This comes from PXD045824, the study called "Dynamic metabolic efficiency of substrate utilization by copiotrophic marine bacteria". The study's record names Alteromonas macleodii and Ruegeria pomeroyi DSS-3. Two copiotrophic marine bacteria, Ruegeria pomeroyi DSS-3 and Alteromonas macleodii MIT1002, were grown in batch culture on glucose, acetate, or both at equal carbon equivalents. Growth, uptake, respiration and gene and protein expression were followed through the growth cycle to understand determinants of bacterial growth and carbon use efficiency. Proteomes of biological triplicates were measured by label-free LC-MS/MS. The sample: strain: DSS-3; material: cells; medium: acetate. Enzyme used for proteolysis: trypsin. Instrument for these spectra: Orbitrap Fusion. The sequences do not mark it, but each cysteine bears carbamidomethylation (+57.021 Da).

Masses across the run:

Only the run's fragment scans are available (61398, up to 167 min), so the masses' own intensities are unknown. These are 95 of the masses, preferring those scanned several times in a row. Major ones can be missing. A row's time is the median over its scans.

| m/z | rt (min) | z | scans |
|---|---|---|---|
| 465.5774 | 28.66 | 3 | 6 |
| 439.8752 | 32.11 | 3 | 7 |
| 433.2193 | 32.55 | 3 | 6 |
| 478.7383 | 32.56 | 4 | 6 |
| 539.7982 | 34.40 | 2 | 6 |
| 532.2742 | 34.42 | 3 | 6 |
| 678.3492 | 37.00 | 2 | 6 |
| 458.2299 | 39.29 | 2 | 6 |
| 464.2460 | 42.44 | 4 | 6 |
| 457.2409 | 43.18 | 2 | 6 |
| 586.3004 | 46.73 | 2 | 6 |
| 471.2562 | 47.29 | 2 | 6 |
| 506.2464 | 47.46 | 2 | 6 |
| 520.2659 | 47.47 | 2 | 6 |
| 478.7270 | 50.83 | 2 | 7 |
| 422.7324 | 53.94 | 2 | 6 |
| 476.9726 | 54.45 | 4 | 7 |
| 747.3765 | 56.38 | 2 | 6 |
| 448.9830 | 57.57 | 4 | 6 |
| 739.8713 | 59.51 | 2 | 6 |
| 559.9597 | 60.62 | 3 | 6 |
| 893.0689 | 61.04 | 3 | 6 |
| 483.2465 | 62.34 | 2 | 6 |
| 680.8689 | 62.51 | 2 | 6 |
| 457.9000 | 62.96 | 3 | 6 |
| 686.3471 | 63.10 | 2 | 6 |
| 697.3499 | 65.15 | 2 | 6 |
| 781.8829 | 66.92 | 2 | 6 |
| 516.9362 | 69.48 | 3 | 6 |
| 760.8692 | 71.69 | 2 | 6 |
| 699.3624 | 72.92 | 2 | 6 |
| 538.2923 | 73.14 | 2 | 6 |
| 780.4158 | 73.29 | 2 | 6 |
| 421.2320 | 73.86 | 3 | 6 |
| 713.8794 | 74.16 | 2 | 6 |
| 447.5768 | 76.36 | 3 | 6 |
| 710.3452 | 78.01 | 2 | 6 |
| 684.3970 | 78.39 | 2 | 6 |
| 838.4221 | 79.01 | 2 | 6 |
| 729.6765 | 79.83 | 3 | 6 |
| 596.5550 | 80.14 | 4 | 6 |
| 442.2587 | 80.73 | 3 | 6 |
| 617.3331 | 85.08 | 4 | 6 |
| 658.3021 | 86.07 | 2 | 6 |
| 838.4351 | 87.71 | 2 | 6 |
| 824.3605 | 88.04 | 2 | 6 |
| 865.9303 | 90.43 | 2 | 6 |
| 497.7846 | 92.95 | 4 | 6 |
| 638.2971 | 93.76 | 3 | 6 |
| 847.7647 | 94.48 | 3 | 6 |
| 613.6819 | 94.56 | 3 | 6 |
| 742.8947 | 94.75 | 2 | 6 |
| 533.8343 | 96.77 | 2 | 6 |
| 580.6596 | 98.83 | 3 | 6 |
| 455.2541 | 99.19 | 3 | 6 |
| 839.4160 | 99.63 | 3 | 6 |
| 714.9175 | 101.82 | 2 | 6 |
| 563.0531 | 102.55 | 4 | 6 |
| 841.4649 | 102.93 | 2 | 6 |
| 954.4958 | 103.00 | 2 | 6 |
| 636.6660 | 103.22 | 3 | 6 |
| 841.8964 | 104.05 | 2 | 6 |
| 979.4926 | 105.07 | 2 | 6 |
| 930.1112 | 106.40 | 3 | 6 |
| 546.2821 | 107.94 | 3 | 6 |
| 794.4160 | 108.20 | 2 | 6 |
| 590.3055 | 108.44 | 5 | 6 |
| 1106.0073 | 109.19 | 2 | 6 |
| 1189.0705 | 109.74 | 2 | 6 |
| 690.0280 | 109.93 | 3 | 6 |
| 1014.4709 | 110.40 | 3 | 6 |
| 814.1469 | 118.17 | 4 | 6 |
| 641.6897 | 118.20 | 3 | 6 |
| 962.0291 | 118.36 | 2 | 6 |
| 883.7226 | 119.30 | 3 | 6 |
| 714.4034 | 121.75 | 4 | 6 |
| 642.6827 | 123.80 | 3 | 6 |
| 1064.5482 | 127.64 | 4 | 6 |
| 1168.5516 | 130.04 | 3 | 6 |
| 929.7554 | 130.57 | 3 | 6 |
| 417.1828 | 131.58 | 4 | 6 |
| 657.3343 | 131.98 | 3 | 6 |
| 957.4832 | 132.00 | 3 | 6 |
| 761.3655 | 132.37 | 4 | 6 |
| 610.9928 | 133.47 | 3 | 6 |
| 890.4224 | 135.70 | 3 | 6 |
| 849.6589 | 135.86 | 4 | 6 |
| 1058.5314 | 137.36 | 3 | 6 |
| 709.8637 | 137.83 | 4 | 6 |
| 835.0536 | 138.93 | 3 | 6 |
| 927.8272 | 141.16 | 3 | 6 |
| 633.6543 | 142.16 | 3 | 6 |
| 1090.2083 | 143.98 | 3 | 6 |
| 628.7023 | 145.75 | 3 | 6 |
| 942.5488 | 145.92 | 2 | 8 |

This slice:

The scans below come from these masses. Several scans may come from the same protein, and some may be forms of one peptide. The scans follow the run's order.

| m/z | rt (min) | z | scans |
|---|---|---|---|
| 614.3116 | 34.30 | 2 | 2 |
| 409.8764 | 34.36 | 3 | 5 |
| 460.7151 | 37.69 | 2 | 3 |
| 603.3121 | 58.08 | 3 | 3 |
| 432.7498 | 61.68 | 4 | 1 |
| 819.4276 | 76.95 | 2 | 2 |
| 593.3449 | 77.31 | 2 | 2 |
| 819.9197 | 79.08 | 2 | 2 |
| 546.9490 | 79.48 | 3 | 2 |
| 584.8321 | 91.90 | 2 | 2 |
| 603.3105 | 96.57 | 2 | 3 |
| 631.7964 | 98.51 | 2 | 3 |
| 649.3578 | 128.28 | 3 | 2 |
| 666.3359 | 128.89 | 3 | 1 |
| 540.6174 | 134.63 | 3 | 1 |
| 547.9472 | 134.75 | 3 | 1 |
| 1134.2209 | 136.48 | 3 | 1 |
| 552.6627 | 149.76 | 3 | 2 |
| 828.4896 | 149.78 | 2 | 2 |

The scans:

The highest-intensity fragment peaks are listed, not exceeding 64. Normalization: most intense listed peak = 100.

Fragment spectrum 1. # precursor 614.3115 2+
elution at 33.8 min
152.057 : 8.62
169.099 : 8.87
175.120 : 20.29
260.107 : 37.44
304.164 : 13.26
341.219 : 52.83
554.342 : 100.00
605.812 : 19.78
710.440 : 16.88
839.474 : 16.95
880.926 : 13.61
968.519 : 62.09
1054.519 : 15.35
Match: MQEEGVPPGKR [99%]
Fragment assignments: 175.120 y1, 260.107 b2, 554.342 y5, 710.440 y7, 839.474 y8, 968.519 y9

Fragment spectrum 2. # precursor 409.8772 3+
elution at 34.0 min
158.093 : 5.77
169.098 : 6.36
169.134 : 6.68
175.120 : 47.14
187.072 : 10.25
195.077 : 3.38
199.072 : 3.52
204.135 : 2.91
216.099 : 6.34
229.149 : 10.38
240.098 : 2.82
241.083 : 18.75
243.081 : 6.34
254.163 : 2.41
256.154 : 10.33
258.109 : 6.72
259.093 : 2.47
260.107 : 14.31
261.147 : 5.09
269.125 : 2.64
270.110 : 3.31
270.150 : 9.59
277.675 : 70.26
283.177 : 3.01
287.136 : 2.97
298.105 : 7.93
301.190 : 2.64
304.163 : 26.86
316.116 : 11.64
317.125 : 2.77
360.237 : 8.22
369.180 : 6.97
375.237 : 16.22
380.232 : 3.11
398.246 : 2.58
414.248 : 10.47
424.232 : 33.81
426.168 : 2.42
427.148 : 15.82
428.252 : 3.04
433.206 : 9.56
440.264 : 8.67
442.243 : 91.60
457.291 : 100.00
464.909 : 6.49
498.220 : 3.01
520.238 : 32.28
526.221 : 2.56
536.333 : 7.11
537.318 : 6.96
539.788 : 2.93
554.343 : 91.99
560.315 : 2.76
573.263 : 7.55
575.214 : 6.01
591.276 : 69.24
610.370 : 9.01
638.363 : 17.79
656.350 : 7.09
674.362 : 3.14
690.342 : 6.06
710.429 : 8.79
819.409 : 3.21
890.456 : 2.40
Same neutral mass as scan 1, at another charge and at about the same time. Recurring here: that scan's b2, y1, y5 and y7.
Match: MQEEGVPPGKR [99%]
Fragment assignments: 158.093 y1-NH3, 175.120 y1, 187.072 internal EG, 229.149 y4++, 240.098 internal QE-H2O, 241.083 internal EE-H2O, 243.081 b2-NH3, 258.109 internal QE, 259.093 internal EE, 260.107 b2, 277.675 y5++, 283.177 internal PGK, 298.105 internal EEG-H2O, 316.116 internal EEG, 360.237 y3, 380.232 internal PPGK, 440.264 y4-NH3, 457.291 y4, 537.318 y5-NH3, 539.788 y10-H2O++, 554.343 y5, 575.214 b5, 710.429 y7
Likely co-fragmented peptide: RPTSPVASEER (3+), giving 254.163 b2, 304.163 y2, 433.206 y3, 442.243 b4, 520.238 y4, 591.276 y5, 638.363 b6, 690.342 y6

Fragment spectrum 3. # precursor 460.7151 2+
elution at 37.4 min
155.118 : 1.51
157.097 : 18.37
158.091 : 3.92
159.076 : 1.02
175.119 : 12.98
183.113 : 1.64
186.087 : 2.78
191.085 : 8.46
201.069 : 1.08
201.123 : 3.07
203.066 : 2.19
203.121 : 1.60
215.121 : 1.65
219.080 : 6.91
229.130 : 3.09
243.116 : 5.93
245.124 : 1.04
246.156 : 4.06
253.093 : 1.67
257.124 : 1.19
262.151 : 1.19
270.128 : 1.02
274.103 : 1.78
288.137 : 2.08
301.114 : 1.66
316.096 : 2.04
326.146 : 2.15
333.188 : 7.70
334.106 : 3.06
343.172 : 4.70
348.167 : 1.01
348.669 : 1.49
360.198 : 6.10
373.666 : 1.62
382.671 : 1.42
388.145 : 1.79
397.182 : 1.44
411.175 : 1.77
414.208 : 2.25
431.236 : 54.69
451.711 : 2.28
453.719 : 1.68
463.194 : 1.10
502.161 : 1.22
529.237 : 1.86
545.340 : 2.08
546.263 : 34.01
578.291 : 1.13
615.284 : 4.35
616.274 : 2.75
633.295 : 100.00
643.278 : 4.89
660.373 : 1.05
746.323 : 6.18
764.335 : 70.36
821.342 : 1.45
Match: GVMSDANAR [99%]
Fragment assignments: 157.097 b2, 158.091 y1-NH3, 175.119 y1, 186.087 internal AN, 191.085 internal MS-CO, 201.069 internal MS-H2O, 203.066 internal SD, 219.080 internal MS, 229.130 y2-NH3, 246.156 y2, 257.124 internal ANA, 270.128 b3-H2O, 274.103 internal SDA, 288.137 b3, 301.114 internal DAN, 316.096 internal MSD-H2O, 334.106 internal MSD, 343.172 y3-NH3, 360.198 y3, 373.666 y7-H2O++, 382.671 y7++, 388.145 internal SDAN, 414.208 y4-NH3, 431.236 y4, 451.711 prec-H2O++, 529.237 y5-NH3, 546.263 y5, 615.284 y6-H2O, 616.274 y6-NH3, 633.295 y6, 764.335 y7

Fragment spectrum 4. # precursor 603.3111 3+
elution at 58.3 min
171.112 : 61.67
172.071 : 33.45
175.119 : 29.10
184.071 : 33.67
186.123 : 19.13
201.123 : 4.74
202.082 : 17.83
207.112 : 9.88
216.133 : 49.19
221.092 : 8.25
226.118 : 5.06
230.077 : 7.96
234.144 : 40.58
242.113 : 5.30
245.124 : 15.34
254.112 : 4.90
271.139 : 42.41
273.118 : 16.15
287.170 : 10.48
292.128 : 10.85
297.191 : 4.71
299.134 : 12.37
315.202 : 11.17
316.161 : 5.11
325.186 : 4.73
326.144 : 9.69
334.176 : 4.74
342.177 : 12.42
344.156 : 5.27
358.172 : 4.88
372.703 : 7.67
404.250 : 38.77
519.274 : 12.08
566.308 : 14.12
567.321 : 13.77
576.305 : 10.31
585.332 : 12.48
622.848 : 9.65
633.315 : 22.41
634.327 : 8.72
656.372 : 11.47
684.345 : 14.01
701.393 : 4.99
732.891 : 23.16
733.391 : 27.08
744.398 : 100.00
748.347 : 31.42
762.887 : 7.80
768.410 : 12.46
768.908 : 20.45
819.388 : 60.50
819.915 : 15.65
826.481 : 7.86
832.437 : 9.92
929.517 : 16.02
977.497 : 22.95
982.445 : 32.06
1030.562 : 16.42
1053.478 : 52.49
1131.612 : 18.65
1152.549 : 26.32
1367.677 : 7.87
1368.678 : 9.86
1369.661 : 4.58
Match: GSGAAGYLTTGKPATVSNR [90%]
Fragment assignments: 175.119 y1, 184.071 b3-H2O, 202.082 b3, 245.124 a4, 273.118 b4, 287.170 internal TGK, 292.128 internal AGY, 297.191 internal KPA, 316.161 a5, 326.144 b5-H2O, 334.176 internal GYL, 344.156 b5, 372.703 y7++, 566.308 y11++, 576.305 y5, 622.848 y12++, 732.891 y14++, 733.391 y14++ isotope, 744.398 y7, 768.410 y15++, 768.908 y15++ isotope, 832.437 y17++, 929.517 y9, 1030.562 y10, 1131.612 y11

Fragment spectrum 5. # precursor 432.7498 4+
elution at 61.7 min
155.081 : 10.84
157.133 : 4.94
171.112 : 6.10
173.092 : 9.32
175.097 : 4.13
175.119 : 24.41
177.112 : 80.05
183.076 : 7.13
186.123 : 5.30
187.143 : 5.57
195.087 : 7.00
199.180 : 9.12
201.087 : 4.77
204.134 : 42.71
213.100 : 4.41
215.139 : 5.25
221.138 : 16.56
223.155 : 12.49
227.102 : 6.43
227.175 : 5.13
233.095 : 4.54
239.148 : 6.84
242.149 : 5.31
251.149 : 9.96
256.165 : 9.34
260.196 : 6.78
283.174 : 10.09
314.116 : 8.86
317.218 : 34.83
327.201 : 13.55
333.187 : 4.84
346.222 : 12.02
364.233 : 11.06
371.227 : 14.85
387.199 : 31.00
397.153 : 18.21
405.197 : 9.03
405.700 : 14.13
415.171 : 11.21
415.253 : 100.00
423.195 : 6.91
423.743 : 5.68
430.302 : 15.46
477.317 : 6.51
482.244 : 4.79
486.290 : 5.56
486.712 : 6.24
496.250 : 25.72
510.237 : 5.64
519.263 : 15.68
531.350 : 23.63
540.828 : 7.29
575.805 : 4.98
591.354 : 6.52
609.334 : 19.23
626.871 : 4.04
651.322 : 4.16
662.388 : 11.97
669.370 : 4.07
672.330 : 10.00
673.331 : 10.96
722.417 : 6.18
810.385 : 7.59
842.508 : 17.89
Match: no peptide assigned

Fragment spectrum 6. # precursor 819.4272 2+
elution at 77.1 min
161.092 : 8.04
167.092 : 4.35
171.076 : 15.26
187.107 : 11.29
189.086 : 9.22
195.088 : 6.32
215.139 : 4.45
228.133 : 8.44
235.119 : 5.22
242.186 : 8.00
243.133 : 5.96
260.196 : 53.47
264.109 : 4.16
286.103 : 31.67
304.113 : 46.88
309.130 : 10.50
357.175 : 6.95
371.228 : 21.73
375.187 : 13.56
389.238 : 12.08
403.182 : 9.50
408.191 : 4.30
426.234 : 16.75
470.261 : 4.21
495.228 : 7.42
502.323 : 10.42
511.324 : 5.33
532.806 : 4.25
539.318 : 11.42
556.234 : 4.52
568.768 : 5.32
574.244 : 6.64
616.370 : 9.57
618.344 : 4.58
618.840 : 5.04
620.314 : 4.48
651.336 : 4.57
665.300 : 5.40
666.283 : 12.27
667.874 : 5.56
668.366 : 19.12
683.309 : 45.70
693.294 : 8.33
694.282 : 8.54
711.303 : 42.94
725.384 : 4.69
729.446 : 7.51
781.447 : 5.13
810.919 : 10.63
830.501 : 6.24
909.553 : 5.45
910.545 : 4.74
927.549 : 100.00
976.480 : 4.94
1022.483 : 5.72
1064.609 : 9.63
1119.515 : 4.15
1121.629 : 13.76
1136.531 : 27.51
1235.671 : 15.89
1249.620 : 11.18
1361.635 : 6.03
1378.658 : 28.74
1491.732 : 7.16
Match: STDVNGHPTLNIELK [99%]
Fragment assignments: 161.092 a2, 167.092 internal GH-CO, 171.076 b2-H2O, 189.086 b2, 195.088 internal GH, 215.139 internal TL, 228.133 internal LN, 235.119 internal HP, 242.186 y2-H2O, 243.133 internal IE, 260.196 y2, 286.103 b3-H2O, 304.113 b3, 309.130 internal NGH, 357.175 internal NIE, 371.228 y3-H2O, 375.187 a4, 389.238 y3, 403.182 b4, 426.234 internal PTLN, 470.261 internal LNIE, 502.323 y4, 532.806 y9++, 539.318 internal PTLNI, 556.234 b6-H2O, 568.768 b11++, 574.244 b6, 616.370 y5, 618.344 y11++, 618.840 y11++ isotope, 667.874 y12++, 683.309 a7, 693.294 b7-H2O, 694.282 b7-NH3, 711.303 b7, 725.384 y13++, 729.446 y6, 810.919 prec-NH3++, 830.501 y7, 927.549 y8, 1022.483 b10, 1064.609 y9, 1119.515 b11-NH3, 1121.629 y10, 1136.531 b11, 1235.671 y11, 1249.620 b12, 1361.635 b13-NH3, 1378.658 b13, 1491.732 b14

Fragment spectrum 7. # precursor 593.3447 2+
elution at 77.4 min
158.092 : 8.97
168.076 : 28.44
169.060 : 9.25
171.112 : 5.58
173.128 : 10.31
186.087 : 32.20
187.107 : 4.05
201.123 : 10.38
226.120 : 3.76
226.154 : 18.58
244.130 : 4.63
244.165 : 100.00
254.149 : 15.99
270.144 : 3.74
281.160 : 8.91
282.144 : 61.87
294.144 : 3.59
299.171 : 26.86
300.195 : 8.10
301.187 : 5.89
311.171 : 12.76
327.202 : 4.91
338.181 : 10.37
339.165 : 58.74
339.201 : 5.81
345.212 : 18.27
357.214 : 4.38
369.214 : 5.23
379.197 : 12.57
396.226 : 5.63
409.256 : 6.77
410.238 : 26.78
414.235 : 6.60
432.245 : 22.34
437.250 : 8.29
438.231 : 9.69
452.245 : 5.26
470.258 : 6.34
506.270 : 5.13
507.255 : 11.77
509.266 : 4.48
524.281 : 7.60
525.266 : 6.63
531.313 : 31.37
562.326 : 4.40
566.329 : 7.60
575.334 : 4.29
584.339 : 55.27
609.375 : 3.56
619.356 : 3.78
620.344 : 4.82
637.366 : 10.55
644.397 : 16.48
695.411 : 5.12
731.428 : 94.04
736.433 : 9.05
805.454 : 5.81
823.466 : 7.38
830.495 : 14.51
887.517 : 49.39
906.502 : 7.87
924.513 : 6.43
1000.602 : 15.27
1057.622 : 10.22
Match: QGLGVSIVSTPK [99%]
Fragment assignments: 158.092 a2, 168.076 b2-H2O, 169.060 b2-NH3, 171.112 internal GL, 173.128 internal SI-CO, 186.087 b2, 187.107 internal VS, 201.123 internal SI, 226.120 internal GVS-H2O, 226.154 y2-H2O, 244.130 internal GVS, 244.165 y2, 281.160 b3-H2O, 282.144 b3-NH3, 299.171 b3, 327.202 y3-H2O, 338.181 b4-H2O, 339.165 b4-NH3, 345.212 y3, 357.214 y7-H2O++, 414.235 y4-H2O, 432.245 y4, 437.250 b5-H2O, 438.231 b5-NH3, 524.281 b6-H2O, 525.266 b6-NH3, 531.313 y5, 584.339 prec-H2O++, 637.366 b7-H2O, 644.397 y6, 731.428 y7, 736.433 b8-H2O, 823.466 b9-H2O, 830.495 y8, 887.517 y9, 924.513 b10-H2O, 1000.602 y10, 1057.622 y11

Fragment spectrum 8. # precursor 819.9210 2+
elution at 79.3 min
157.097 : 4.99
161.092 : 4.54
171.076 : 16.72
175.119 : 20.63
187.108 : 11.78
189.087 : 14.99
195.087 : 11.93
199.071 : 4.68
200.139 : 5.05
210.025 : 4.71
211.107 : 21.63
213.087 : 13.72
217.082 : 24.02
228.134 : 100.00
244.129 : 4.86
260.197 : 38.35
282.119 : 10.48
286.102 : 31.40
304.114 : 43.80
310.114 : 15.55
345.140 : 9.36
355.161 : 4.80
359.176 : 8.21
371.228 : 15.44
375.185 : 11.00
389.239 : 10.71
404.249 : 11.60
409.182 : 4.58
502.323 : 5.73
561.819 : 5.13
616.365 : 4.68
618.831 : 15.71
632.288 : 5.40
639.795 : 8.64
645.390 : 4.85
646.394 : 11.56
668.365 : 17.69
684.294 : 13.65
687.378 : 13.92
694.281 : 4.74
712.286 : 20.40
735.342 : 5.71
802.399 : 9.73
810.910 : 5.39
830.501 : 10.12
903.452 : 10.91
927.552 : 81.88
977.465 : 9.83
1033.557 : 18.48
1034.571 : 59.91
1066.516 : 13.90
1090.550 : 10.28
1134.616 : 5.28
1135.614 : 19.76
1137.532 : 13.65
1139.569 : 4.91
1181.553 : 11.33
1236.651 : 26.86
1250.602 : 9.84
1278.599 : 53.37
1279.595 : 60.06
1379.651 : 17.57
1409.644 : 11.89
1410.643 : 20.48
Relative to scan 6, this peptide measures about 0.99 Da heavier. Shared peaks include scan 6's b2, b3, y2, y3, y4, y5, y7 and y8. Moved by the same mass, divided by the ion's charge: that scan's b7 to 712.286, b12 to 1250.602, b13 to 1379.651, y11 to 1236.651, y11++ to 618.831.
Match: STDVN(+0.98)GHPTLNIELK [95%]
Fragment assignments: 161.092 a2, 171.076 b2-H2O, 189.087 b2, 260.197 y2, 286.102 b3-H2O, 304.114 b3, 310.114 internal N(+0.98)GH, 371.228 y3-H2O, 389.239 y3, 409.182 internal VN(+0.98)GH, 502.323 y4, 616.365 y5, 618.831 y11++, 668.365 y12++, 684.294 a7, 694.281 b7-H2O, 712.286 b7, 810.910 prec-H2O++, 830.501 y7, 927.552 y8, 1236.651 y11, 1250.602 b12, 1379.651 b13

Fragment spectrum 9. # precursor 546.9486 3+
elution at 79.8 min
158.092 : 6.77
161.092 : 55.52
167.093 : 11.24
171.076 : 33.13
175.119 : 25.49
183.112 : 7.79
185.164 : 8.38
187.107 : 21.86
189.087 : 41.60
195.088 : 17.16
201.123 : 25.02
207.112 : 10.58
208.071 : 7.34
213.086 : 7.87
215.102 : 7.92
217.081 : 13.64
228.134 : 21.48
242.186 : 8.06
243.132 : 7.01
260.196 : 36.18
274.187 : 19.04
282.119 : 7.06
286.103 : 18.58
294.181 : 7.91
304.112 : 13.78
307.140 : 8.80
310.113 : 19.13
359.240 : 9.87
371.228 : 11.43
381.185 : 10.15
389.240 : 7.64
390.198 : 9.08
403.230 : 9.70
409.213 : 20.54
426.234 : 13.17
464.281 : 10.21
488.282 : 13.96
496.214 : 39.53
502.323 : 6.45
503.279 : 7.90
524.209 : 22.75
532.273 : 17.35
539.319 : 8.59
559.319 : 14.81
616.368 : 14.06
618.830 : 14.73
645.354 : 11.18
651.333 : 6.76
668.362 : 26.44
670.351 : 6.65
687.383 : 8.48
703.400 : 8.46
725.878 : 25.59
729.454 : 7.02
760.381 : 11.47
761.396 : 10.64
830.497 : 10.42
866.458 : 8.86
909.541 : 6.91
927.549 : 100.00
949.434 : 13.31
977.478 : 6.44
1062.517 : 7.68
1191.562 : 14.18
The same neutral mass as scan 8, at another charge. Shared peaks include scan 8's y2, y3, y4, y5, y7, y8, y11++ and y12++.
Match: STDVN(+0.98)GHPTLNIELK [95%]
Fragment assignments: 161.092 a2, 167.093 internal GH-CO, 171.076 b2-H2O, 187.107 internal DV-CO, 189.087 b2, 195.088 internal GH, 215.102 internal DV, 217.081 internal TD, 228.134 internal LN, 242.186 y2-H2O, 243.132 internal IE, 260.196 y2, 286.103 b3-H2O, 304.112 b3, 310.113 internal N(+0.98)GH, 371.228 y3-H2O, 389.240 y3, 426.234 internal PTLN, 464.281 y8++, 502.323 y4, 539.319 internal PTLNI, 616.368 y5, 618.830 y11++, 668.362 y12++, 725.878 y13++, 729.454 y6, 830.497 y7, 909.541 y8-H2O, 927.549 y8

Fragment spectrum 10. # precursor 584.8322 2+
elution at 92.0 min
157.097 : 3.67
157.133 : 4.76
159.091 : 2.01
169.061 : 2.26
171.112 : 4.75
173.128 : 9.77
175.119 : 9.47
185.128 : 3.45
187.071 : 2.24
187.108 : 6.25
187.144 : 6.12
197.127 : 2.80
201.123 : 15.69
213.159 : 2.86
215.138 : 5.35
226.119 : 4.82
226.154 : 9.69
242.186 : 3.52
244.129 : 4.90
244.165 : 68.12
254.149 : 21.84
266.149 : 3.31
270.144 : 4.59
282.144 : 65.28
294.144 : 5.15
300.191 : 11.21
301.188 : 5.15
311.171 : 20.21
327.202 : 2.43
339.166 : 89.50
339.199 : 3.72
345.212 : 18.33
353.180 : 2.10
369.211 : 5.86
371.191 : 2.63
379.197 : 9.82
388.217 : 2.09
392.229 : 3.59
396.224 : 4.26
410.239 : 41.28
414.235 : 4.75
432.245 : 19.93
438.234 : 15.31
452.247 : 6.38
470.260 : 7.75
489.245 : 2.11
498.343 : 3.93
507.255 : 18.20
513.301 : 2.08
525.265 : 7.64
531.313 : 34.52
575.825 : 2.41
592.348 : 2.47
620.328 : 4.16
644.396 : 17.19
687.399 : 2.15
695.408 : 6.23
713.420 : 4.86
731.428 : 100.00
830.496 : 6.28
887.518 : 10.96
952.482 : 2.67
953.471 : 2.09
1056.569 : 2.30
Against scan 7, the neutral mass is about 17.03 Da lighter. Recurring here: scan 7's y2, y3, y4, y5, y6, y7, y8 and y9. Moved by the same mass: scan 7's b2 to 169.061, b3 to 282.144.
Match: (-17.03)-QGLGVSIVSTPK [99%]
Fragment assignments: 157.097 internal GV, 169.061 b2, 171.112 internal GL, 173.128 internal SI-CO, 187.108 internal VS, 201.123 internal SI, 213.159 internal IV, 226.119 internal GVS-H2O, 226.154 y2-H2O, 244.129 internal GVS, 244.165 y2, 254.149 a3, 282.144 b3, 300.191 internal VSI, 311.171 a4, 327.202 y3-H2O, 339.166 b4, 345.212 y3, 410.239 a5, 414.235 y4-H2O, 432.245 y4, 438.234 b5, 507.255 b6-H2O, 513.301 y5-H2O, 525.265 b6, 531.313 y5, 575.825 prec-H2O++, 644.396 y6, 713.420 y7-H2O, 731.428 y7, 830.496 y8, 887.518 y9

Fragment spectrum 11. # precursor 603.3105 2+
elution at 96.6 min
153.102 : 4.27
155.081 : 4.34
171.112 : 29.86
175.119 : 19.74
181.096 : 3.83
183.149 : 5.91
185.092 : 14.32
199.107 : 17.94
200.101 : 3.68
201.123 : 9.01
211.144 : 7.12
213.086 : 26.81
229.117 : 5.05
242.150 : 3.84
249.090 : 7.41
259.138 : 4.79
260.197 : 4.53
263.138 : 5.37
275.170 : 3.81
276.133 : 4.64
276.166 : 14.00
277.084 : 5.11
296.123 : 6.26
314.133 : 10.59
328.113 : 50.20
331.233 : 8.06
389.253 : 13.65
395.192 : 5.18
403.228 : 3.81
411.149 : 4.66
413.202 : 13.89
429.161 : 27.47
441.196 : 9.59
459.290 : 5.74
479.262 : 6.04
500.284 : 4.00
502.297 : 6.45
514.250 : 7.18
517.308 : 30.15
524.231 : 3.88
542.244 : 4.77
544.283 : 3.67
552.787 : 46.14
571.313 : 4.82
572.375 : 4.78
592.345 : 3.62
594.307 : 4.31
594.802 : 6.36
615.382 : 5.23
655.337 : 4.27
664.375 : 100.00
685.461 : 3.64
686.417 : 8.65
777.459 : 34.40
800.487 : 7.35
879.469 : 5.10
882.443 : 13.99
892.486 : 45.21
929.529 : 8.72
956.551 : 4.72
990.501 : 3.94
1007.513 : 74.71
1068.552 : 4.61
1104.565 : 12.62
Match: TPDDIFQLTR [99%]
Fragment assignments: 171.112 a2, 175.119 y1, 181.096 b2-H2O, 185.092 internal PD-CO, 199.107 b2, 201.123 internal DI-CO, 213.086 internal PD, 229.117 internal DI, 259.138 y2-NH3, 276.133 internal FQ, 276.166 y2, 296.123 b3-H2O, 314.133 b3, 328.113 internal PDD, 389.253 y3, 411.149 b4-H2O, 429.161 b4, 441.196 internal PDDI, 500.284 y4-NH3, 514.250 a5, 517.308 y4, 524.231 b5-H2O, 542.244 b5, 552.787 y9++, 594.307 prec-H2O++, 594.802 prec-NH3++, 664.375 y5, 777.459 y6, 892.486 y7, 1007.513 y8, 1104.565 y9
Likely co-fragmented peptide: AAVQEGVVVGGGVALVQAGK (3+), giving 242.150 b3, 275.170 y3, 403.228 y4, 502.297 y5, 615.382 y6, 655.337 b7, 686.417 y7, 956.551 y11

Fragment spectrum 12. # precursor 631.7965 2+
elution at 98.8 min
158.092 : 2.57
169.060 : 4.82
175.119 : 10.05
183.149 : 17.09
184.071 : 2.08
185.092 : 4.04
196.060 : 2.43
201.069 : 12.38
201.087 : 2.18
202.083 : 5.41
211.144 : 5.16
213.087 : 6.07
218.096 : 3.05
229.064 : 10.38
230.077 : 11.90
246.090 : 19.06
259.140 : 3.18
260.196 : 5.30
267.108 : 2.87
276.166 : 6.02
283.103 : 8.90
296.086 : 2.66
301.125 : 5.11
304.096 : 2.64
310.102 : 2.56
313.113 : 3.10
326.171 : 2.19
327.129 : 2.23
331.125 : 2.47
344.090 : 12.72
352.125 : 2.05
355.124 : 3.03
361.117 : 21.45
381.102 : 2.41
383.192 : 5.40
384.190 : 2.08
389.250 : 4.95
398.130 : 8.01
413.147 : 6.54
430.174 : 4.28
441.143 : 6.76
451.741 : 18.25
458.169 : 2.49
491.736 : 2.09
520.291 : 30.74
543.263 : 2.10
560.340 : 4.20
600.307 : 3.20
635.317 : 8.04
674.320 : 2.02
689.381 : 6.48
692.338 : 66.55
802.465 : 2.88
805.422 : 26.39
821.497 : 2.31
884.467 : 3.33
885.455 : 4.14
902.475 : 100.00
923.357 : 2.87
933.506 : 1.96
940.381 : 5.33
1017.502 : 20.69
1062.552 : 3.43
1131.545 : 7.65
Match: MNDPIGDMLTR [99%]
Fragment assignments: 158.092 y1-NH3, 175.119 y1, 183.149 internal PI-CO, 185.092 internal DP-CO, 202.083 internal ND-CO, 211.144 internal PI, 213.087 internal DP, 218.096 a2, 229.064 b2-NH3, 230.077 internal ND, 246.090 b2, 259.140 y2-NH3, 276.166 y2, 304.096 internal GDM, 326.171 internal DPI, 327.129 internal NDP, 344.090 b3-NH3, 361.117 b3, 383.192 internal DPIG, 389.250 y3, 430.174 a4, 441.143 b4-NH3, 451.741 y8++, 458.169 b4, 520.291 y4, 635.317 y5, 692.338 y6, 805.422 y7, 884.467 y8-H2O, 885.455 y8-NH3, 902.475 y8, 1017.502 y9, 1131.545 y10
Likely co-fragmented peptide: EGNDLYHEMIESNVIK (3+), giving 260.196 y2, 560.340 y5, 689.381 y6, 802.465 y7, 933.506 y8, 1062.552 y9

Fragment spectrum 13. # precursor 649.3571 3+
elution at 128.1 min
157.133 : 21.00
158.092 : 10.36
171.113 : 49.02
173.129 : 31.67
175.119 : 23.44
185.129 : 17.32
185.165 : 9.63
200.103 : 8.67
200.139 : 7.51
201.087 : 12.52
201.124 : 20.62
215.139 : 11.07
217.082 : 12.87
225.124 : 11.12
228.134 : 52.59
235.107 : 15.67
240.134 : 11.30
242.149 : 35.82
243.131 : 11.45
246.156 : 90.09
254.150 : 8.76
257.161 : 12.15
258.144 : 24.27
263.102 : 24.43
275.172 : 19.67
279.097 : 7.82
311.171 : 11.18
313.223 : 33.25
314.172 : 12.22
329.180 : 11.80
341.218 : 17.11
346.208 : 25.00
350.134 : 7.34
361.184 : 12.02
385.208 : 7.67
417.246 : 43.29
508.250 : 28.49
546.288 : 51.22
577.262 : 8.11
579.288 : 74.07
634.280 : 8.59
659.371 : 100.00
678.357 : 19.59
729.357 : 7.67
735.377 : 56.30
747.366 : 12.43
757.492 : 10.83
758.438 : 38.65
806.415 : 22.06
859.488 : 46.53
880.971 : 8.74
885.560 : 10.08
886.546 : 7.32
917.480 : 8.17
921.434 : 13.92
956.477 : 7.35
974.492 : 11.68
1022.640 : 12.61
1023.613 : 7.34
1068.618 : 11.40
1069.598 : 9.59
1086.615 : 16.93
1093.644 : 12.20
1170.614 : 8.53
Match: AVGIFDSGLGGLTVLEAAQK [99%]
Fragment assignments: 171.113 b2, 173.129 internal TV-CO, 200.103 internal AQ, 200.139 a3, 201.087 internal EA, 201.124 internal TV, 215.139 internal LT, 228.134 b3, 235.107 internal FD-CO, 257.161 y2-H2O, 258.144 y2-NH3, 263.102 internal FD, 275.172 y2, 313.223 a4, 314.172 internal LEA, 329.180 y3-NH3, 341.218 b4, 346.208 y3, 350.134 internal FDS, 385.208 internal LEAA, 417.246 y4, 546.288 y5, 659.371 y6, 729.357 b8-H2O, 747.366 b8, 758.438 y7, 859.488 y8, 917.480 b10, 956.477 b11-H2O, 974.492 b11, 1086.615 y11, 1170.614 b13-H2O
Likely co-fragmented peptide: LQFDMSAETDAGVAFDAR (3+), giving 175.119 y1, 242.149 b2, 246.156 y2, 361.184 y3, 508.250 y4, 579.288 y5, 678.357 y6, 735.377 y7, 806.415 y8

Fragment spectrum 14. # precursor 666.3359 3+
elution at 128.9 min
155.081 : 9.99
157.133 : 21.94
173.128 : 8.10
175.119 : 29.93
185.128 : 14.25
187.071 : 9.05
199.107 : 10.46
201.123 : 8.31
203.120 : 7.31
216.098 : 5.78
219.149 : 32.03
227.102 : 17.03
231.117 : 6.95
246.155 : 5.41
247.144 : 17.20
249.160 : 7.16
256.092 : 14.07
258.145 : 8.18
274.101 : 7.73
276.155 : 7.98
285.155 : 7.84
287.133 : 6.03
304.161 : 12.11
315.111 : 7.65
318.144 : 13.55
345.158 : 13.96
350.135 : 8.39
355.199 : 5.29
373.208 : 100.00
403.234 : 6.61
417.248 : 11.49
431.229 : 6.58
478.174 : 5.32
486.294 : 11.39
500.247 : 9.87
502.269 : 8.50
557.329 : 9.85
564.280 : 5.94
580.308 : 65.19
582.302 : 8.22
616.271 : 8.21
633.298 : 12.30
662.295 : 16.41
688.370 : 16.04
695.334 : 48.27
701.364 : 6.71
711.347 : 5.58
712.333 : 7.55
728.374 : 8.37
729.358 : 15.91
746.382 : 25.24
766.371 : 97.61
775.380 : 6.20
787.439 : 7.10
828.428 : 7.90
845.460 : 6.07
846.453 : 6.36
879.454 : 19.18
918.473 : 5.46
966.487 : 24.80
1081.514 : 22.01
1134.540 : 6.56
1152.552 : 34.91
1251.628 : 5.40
Match: VFSQGNLVADSLADYLER [99%]
Fragment assignments: 157.133 internal LA-CO, 173.128 internal SL-CO, 175.119 y1, 185.128 internal LA, 187.071 internal AD, 201.123 internal SL, 216.098 internal SQ, 219.149 a2, 247.144 b2, 256.092 internal ADS-H2O, 274.101 internal ADS, 285.155 internal GNL, 287.133 y2-NH3, 304.161 y2, 350.135 internal ADY, 417.248 y3, 431.229 y7-H2O++, 580.308 y4, 616.271 b6-NH3, 633.298 b6, 695.334 y5, 728.374 b7-H2O, 729.358 b7-NH3, 746.382 b7, 766.371 y6, 828.428 b8-NH3, 879.454 y7, 966.487 y8, 1081.514 y9, 1134.540 y10-H2O, 1152.552 y10, 1251.628 y11

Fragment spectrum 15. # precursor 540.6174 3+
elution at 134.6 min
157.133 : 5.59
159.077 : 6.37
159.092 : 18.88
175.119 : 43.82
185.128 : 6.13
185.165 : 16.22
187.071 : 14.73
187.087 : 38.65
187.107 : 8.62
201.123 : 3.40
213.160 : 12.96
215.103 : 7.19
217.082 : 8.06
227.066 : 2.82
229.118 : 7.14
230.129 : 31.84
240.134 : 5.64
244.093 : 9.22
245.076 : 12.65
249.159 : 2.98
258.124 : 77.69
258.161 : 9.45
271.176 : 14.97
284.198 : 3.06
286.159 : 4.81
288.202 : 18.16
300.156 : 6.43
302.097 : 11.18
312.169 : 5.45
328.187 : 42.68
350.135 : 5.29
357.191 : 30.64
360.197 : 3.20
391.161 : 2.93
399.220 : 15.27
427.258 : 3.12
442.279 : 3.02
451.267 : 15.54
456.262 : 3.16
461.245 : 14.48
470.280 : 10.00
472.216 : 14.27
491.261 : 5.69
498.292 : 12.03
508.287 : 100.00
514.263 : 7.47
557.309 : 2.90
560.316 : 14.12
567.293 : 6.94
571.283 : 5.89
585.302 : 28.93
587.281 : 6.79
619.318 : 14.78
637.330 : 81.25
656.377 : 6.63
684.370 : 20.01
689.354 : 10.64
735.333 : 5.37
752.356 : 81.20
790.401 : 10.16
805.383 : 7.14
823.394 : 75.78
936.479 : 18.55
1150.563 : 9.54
Match: AWVLDVLADEGYIR [99%]
Fragment assignments: 157.133 internal LA-CO, 159.077 internal AD-CO, 159.092 imm. W, 175.119 y1, 185.128 internal LA, 185.165 internal VL-CO, 187.071 internal AD, 187.107 internal DV-CO, 201.123 internal LD-CO, 213.160 internal VL, 215.103 internal DV, 217.082 internal DE-CO, 227.066 internal DE-H2O, 229.118 internal LD, 230.129 a2, 245.076 internal DE, 258.124 b2, 271.176 y2-NH3, 284.198 internal VLA, 288.202 y2, 300.156 internal LAD, 302.097 internal DEG, 328.187 internal VLD, 350.135 internal EGY, 357.191 b3, 399.220 internal DVLA, 427.258 internal VLDV, 442.279 a4, 451.267 y3, 470.280 b4, 491.261 y4-NH3, 508.287 y4, 514.263 internal WVLD, 557.309 a5, 567.293 b5-H2O, 585.302 b5, 619.318 y5-H2O, 637.330 y5, 656.377 a6, 684.370 b6, 735.333 y6-NH3, 752.356 y6, 805.383 y7-H2O, 823.394 y7, 936.479 y8, 1150.563 y10
Likely co-fragmented peptide: DQFLTILTEVTNAR (3+), giving 244.093 b2, 360.197 y3, 391.161 b3, 461.245 y4, 560.316 y5, 689.354 y6, 790.401 y7

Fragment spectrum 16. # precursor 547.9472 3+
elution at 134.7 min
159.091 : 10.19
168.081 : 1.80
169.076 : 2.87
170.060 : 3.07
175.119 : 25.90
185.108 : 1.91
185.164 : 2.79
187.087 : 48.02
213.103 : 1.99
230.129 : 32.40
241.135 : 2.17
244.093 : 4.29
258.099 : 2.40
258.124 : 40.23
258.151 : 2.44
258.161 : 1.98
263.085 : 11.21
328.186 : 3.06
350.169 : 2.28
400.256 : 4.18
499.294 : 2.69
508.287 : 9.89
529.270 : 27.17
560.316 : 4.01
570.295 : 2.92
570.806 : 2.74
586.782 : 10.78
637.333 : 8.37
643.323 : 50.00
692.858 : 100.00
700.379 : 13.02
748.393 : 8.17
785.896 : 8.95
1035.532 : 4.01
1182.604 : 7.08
Compared with scan 15, the neutral mass is about 21.99 Da heavier. Shared peaks include scan 15's b2, y1, y4 and y5.
Match: AWVLDVLADEGYIR with a sodium ion in place of a proton (+21.982 Da); the site is not settled [90%]
Fragment assignments: 159.091 imm. W, 175.119 y1, 230.129 a2, 258.124 b2, 328.186 internal VLD, 508.287 y4, 529.270 y9++, 586.782 y10++, 637.333 y5, 643.323 y11++, 692.858 y12++, 785.896 y13++

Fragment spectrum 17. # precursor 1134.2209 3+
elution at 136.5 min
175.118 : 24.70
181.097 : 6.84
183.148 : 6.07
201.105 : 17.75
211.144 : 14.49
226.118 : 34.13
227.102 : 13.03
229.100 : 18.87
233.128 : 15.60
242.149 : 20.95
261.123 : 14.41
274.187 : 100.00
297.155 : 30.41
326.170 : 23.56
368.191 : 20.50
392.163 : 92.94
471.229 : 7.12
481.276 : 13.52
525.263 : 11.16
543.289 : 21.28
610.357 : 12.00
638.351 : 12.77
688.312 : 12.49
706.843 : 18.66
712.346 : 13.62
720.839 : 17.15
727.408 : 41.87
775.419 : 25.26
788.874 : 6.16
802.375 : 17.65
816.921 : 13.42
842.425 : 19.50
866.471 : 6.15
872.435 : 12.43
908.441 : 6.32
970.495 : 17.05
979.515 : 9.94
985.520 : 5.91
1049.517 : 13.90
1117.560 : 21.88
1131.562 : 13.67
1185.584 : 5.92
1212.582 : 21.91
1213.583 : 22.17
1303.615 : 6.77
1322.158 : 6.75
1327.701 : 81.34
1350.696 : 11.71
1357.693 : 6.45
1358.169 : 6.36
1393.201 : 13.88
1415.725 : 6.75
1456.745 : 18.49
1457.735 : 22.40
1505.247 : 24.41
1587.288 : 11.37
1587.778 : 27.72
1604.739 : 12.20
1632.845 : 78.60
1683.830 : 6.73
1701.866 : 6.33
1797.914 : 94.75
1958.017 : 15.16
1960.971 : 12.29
Match: MPYPQAAILGCTHYPLMEPIFQDALGPDVR [99%]
Fragment assignments: 175.118 y1, 183.148 internal PL-CO, 201.105 a2, 211.144 internal PL, 226.118 internal PQ, 227.102 internal EP, 229.100 b2, 233.128 internal PY-CO, 242.149 internal ALG, 261.123 internal PY, 274.187 y2, 297.155 internal PQA, 368.191 internal PQAA, 392.163 b3, 471.229 internal PLME, 481.276 internal PQAAI, 543.289 y5, 688.312 b6, 720.839 b13++, 727.408 y7, 802.375 b14++, 842.425 y8, 872.435 b8, 970.495 y9, 985.520 b9, 1049.517 y18++, 1117.560 y10, 1303.615 b12, 1327.701 y12, 1456.745 y13, 1505.247 y27++, 1587.778 y14, 1683.830 y15-NH3, 1797.914 y16, 1960.971 y17

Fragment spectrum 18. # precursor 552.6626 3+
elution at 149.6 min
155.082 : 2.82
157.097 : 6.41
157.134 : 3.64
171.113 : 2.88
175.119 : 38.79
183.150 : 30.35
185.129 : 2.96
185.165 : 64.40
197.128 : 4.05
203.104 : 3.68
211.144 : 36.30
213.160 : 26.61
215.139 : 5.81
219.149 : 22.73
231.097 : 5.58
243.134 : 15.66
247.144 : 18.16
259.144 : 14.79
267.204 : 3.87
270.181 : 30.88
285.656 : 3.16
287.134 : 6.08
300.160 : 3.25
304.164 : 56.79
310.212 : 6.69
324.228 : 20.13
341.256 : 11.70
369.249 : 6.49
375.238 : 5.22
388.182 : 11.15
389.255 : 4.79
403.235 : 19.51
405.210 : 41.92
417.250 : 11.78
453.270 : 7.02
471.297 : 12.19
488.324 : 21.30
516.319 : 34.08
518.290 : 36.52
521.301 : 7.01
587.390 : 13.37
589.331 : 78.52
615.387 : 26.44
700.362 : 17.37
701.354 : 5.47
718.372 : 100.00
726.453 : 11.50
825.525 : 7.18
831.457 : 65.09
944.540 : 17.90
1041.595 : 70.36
Match: VLGVFVPLIEALTER [99%]
Fragment assignments: 157.097 internal GV, 157.134 internal AL-CO, 171.113 internal LG, 175.119 y1, 183.150 internal PL-CO, 185.129 internal AL, 185.165 a2, 197.128 internal VP, 203.104 internal TE-CO, 211.144 internal PL, 213.160 b2, 215.139 internal LT, 219.149 internal VF-CO, 231.097 internal TE, 243.134 internal IE, 247.144 internal VF, 270.181 b3, 287.134 y2-NH3, 304.164 y2, 310.212 internal VPL, 324.228 internal PLI, 341.256 a4, 369.249 b4, 388.182 y3-NH3, 403.235 internal GVFV, 405.210 y3, 417.250 internal LGVF, 453.270 internal PLIE, 488.324 a5, 516.319 b5, 518.290 y4, 521.301 y9++, 587.390 a6, 589.331 y5, 615.387 b6, 700.362 y6-H2O, 718.372 y6, 825.525 b8, 831.457 y7, 944.540 y8, 1041.595 y9

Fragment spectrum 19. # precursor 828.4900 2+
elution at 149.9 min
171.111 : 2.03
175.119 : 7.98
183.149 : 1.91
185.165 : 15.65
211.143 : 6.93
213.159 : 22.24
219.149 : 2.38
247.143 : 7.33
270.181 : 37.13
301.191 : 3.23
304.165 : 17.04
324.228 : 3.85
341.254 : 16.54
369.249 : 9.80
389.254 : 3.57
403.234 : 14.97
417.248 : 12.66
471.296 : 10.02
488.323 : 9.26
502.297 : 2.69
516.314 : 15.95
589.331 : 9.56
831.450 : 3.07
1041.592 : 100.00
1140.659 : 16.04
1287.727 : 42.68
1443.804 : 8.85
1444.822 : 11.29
Same neutral mass as scan 18, at another charge and at about the same time. Shared peaks include scan 18's b2, b3, b4, b5, y1, y5, y7 and y9.
Match: VLGVFVPLIEALTER [99%]
Fragment assignments: 171.111 internal LG, 175.119 y1, 183.149 internal PL-CO, 185.165 a2, 211.143 internal PL, 213.159 b2, 219.149 internal VF-CO, 247.143 internal VF, 270.181 b3, 304.165 internal GVF, 324.228 internal PLI, 341.254 a4, 369.249 b4, 403.234 internal GVFV, 417.248 internal LGVF, 488.323 a5, 516.314 b5, 589.331 y5, 831.450 y7, 1041.592 y9, 1140.659 y10, 1287.727 y11

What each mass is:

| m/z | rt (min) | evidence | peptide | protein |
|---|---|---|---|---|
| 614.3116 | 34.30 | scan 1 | MQEEGVPPGKR | murI |
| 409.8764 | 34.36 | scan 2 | MQEEGVPPGKR | murI |
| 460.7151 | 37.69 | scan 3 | GVMSDANAR | rpsH |
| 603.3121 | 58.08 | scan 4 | GSGAAGYLTTGKPATVSNR | murI |
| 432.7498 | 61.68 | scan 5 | not assigned | - |
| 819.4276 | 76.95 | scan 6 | STDVNGHPTLNIELK | rpsH |
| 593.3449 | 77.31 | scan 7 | QGLGVSIVSTPK | rpsH |
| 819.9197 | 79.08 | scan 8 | STDVN(+0.98)GHPTLNIELK | rpsH |
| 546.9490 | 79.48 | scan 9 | STDVN(+0.98)GHPTLNIELK | rpsH |
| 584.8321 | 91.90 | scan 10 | (-17.03)-QGLGVSIVSTPK | rpsH |
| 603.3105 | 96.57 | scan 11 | TPDDIFQLTR | murI |
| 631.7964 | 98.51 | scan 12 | MNDPIGDMLTR | rpsH |
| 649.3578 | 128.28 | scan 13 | AVGIFDSGLGGLTVLEAAQK | murI |
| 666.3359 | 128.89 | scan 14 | VFSQGNLVADSLADYLER | murI |
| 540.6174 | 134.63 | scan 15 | AWVLDVLADEGYIR | rpsH |
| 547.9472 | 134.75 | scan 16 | AWVLDVLADEGYIR plus a sodium ion in place of a proton (+21.982 Da), site not determined | rpsH |
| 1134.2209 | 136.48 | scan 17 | MPYPQAAILGCTHYPLMEPIFQDALGPDVR | murI |
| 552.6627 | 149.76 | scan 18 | VLGVFVPLIEALTER | murI |
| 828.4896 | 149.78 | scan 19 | VLGVFVPLIEALTER | murI |

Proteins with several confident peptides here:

- Scans 1, 2, 4, 11, 13, 14, 17, 18 and 19: 7 peptides of Glutamate racemase (murI, Q5LS93). These scans cover residues 2-21, 43-52, 81-106, 184-231 and 237-255 of its 269 residues.
- Scans 3, 6, 7, 8, 9, 10, 12, 15 and 16: 5 peptides of Small ribosomal subunit protein uS8 (rpsH, Q5LW44). These scans cover residues 1-11, 32-45, 50-64 and 97-117 of its 130 residues.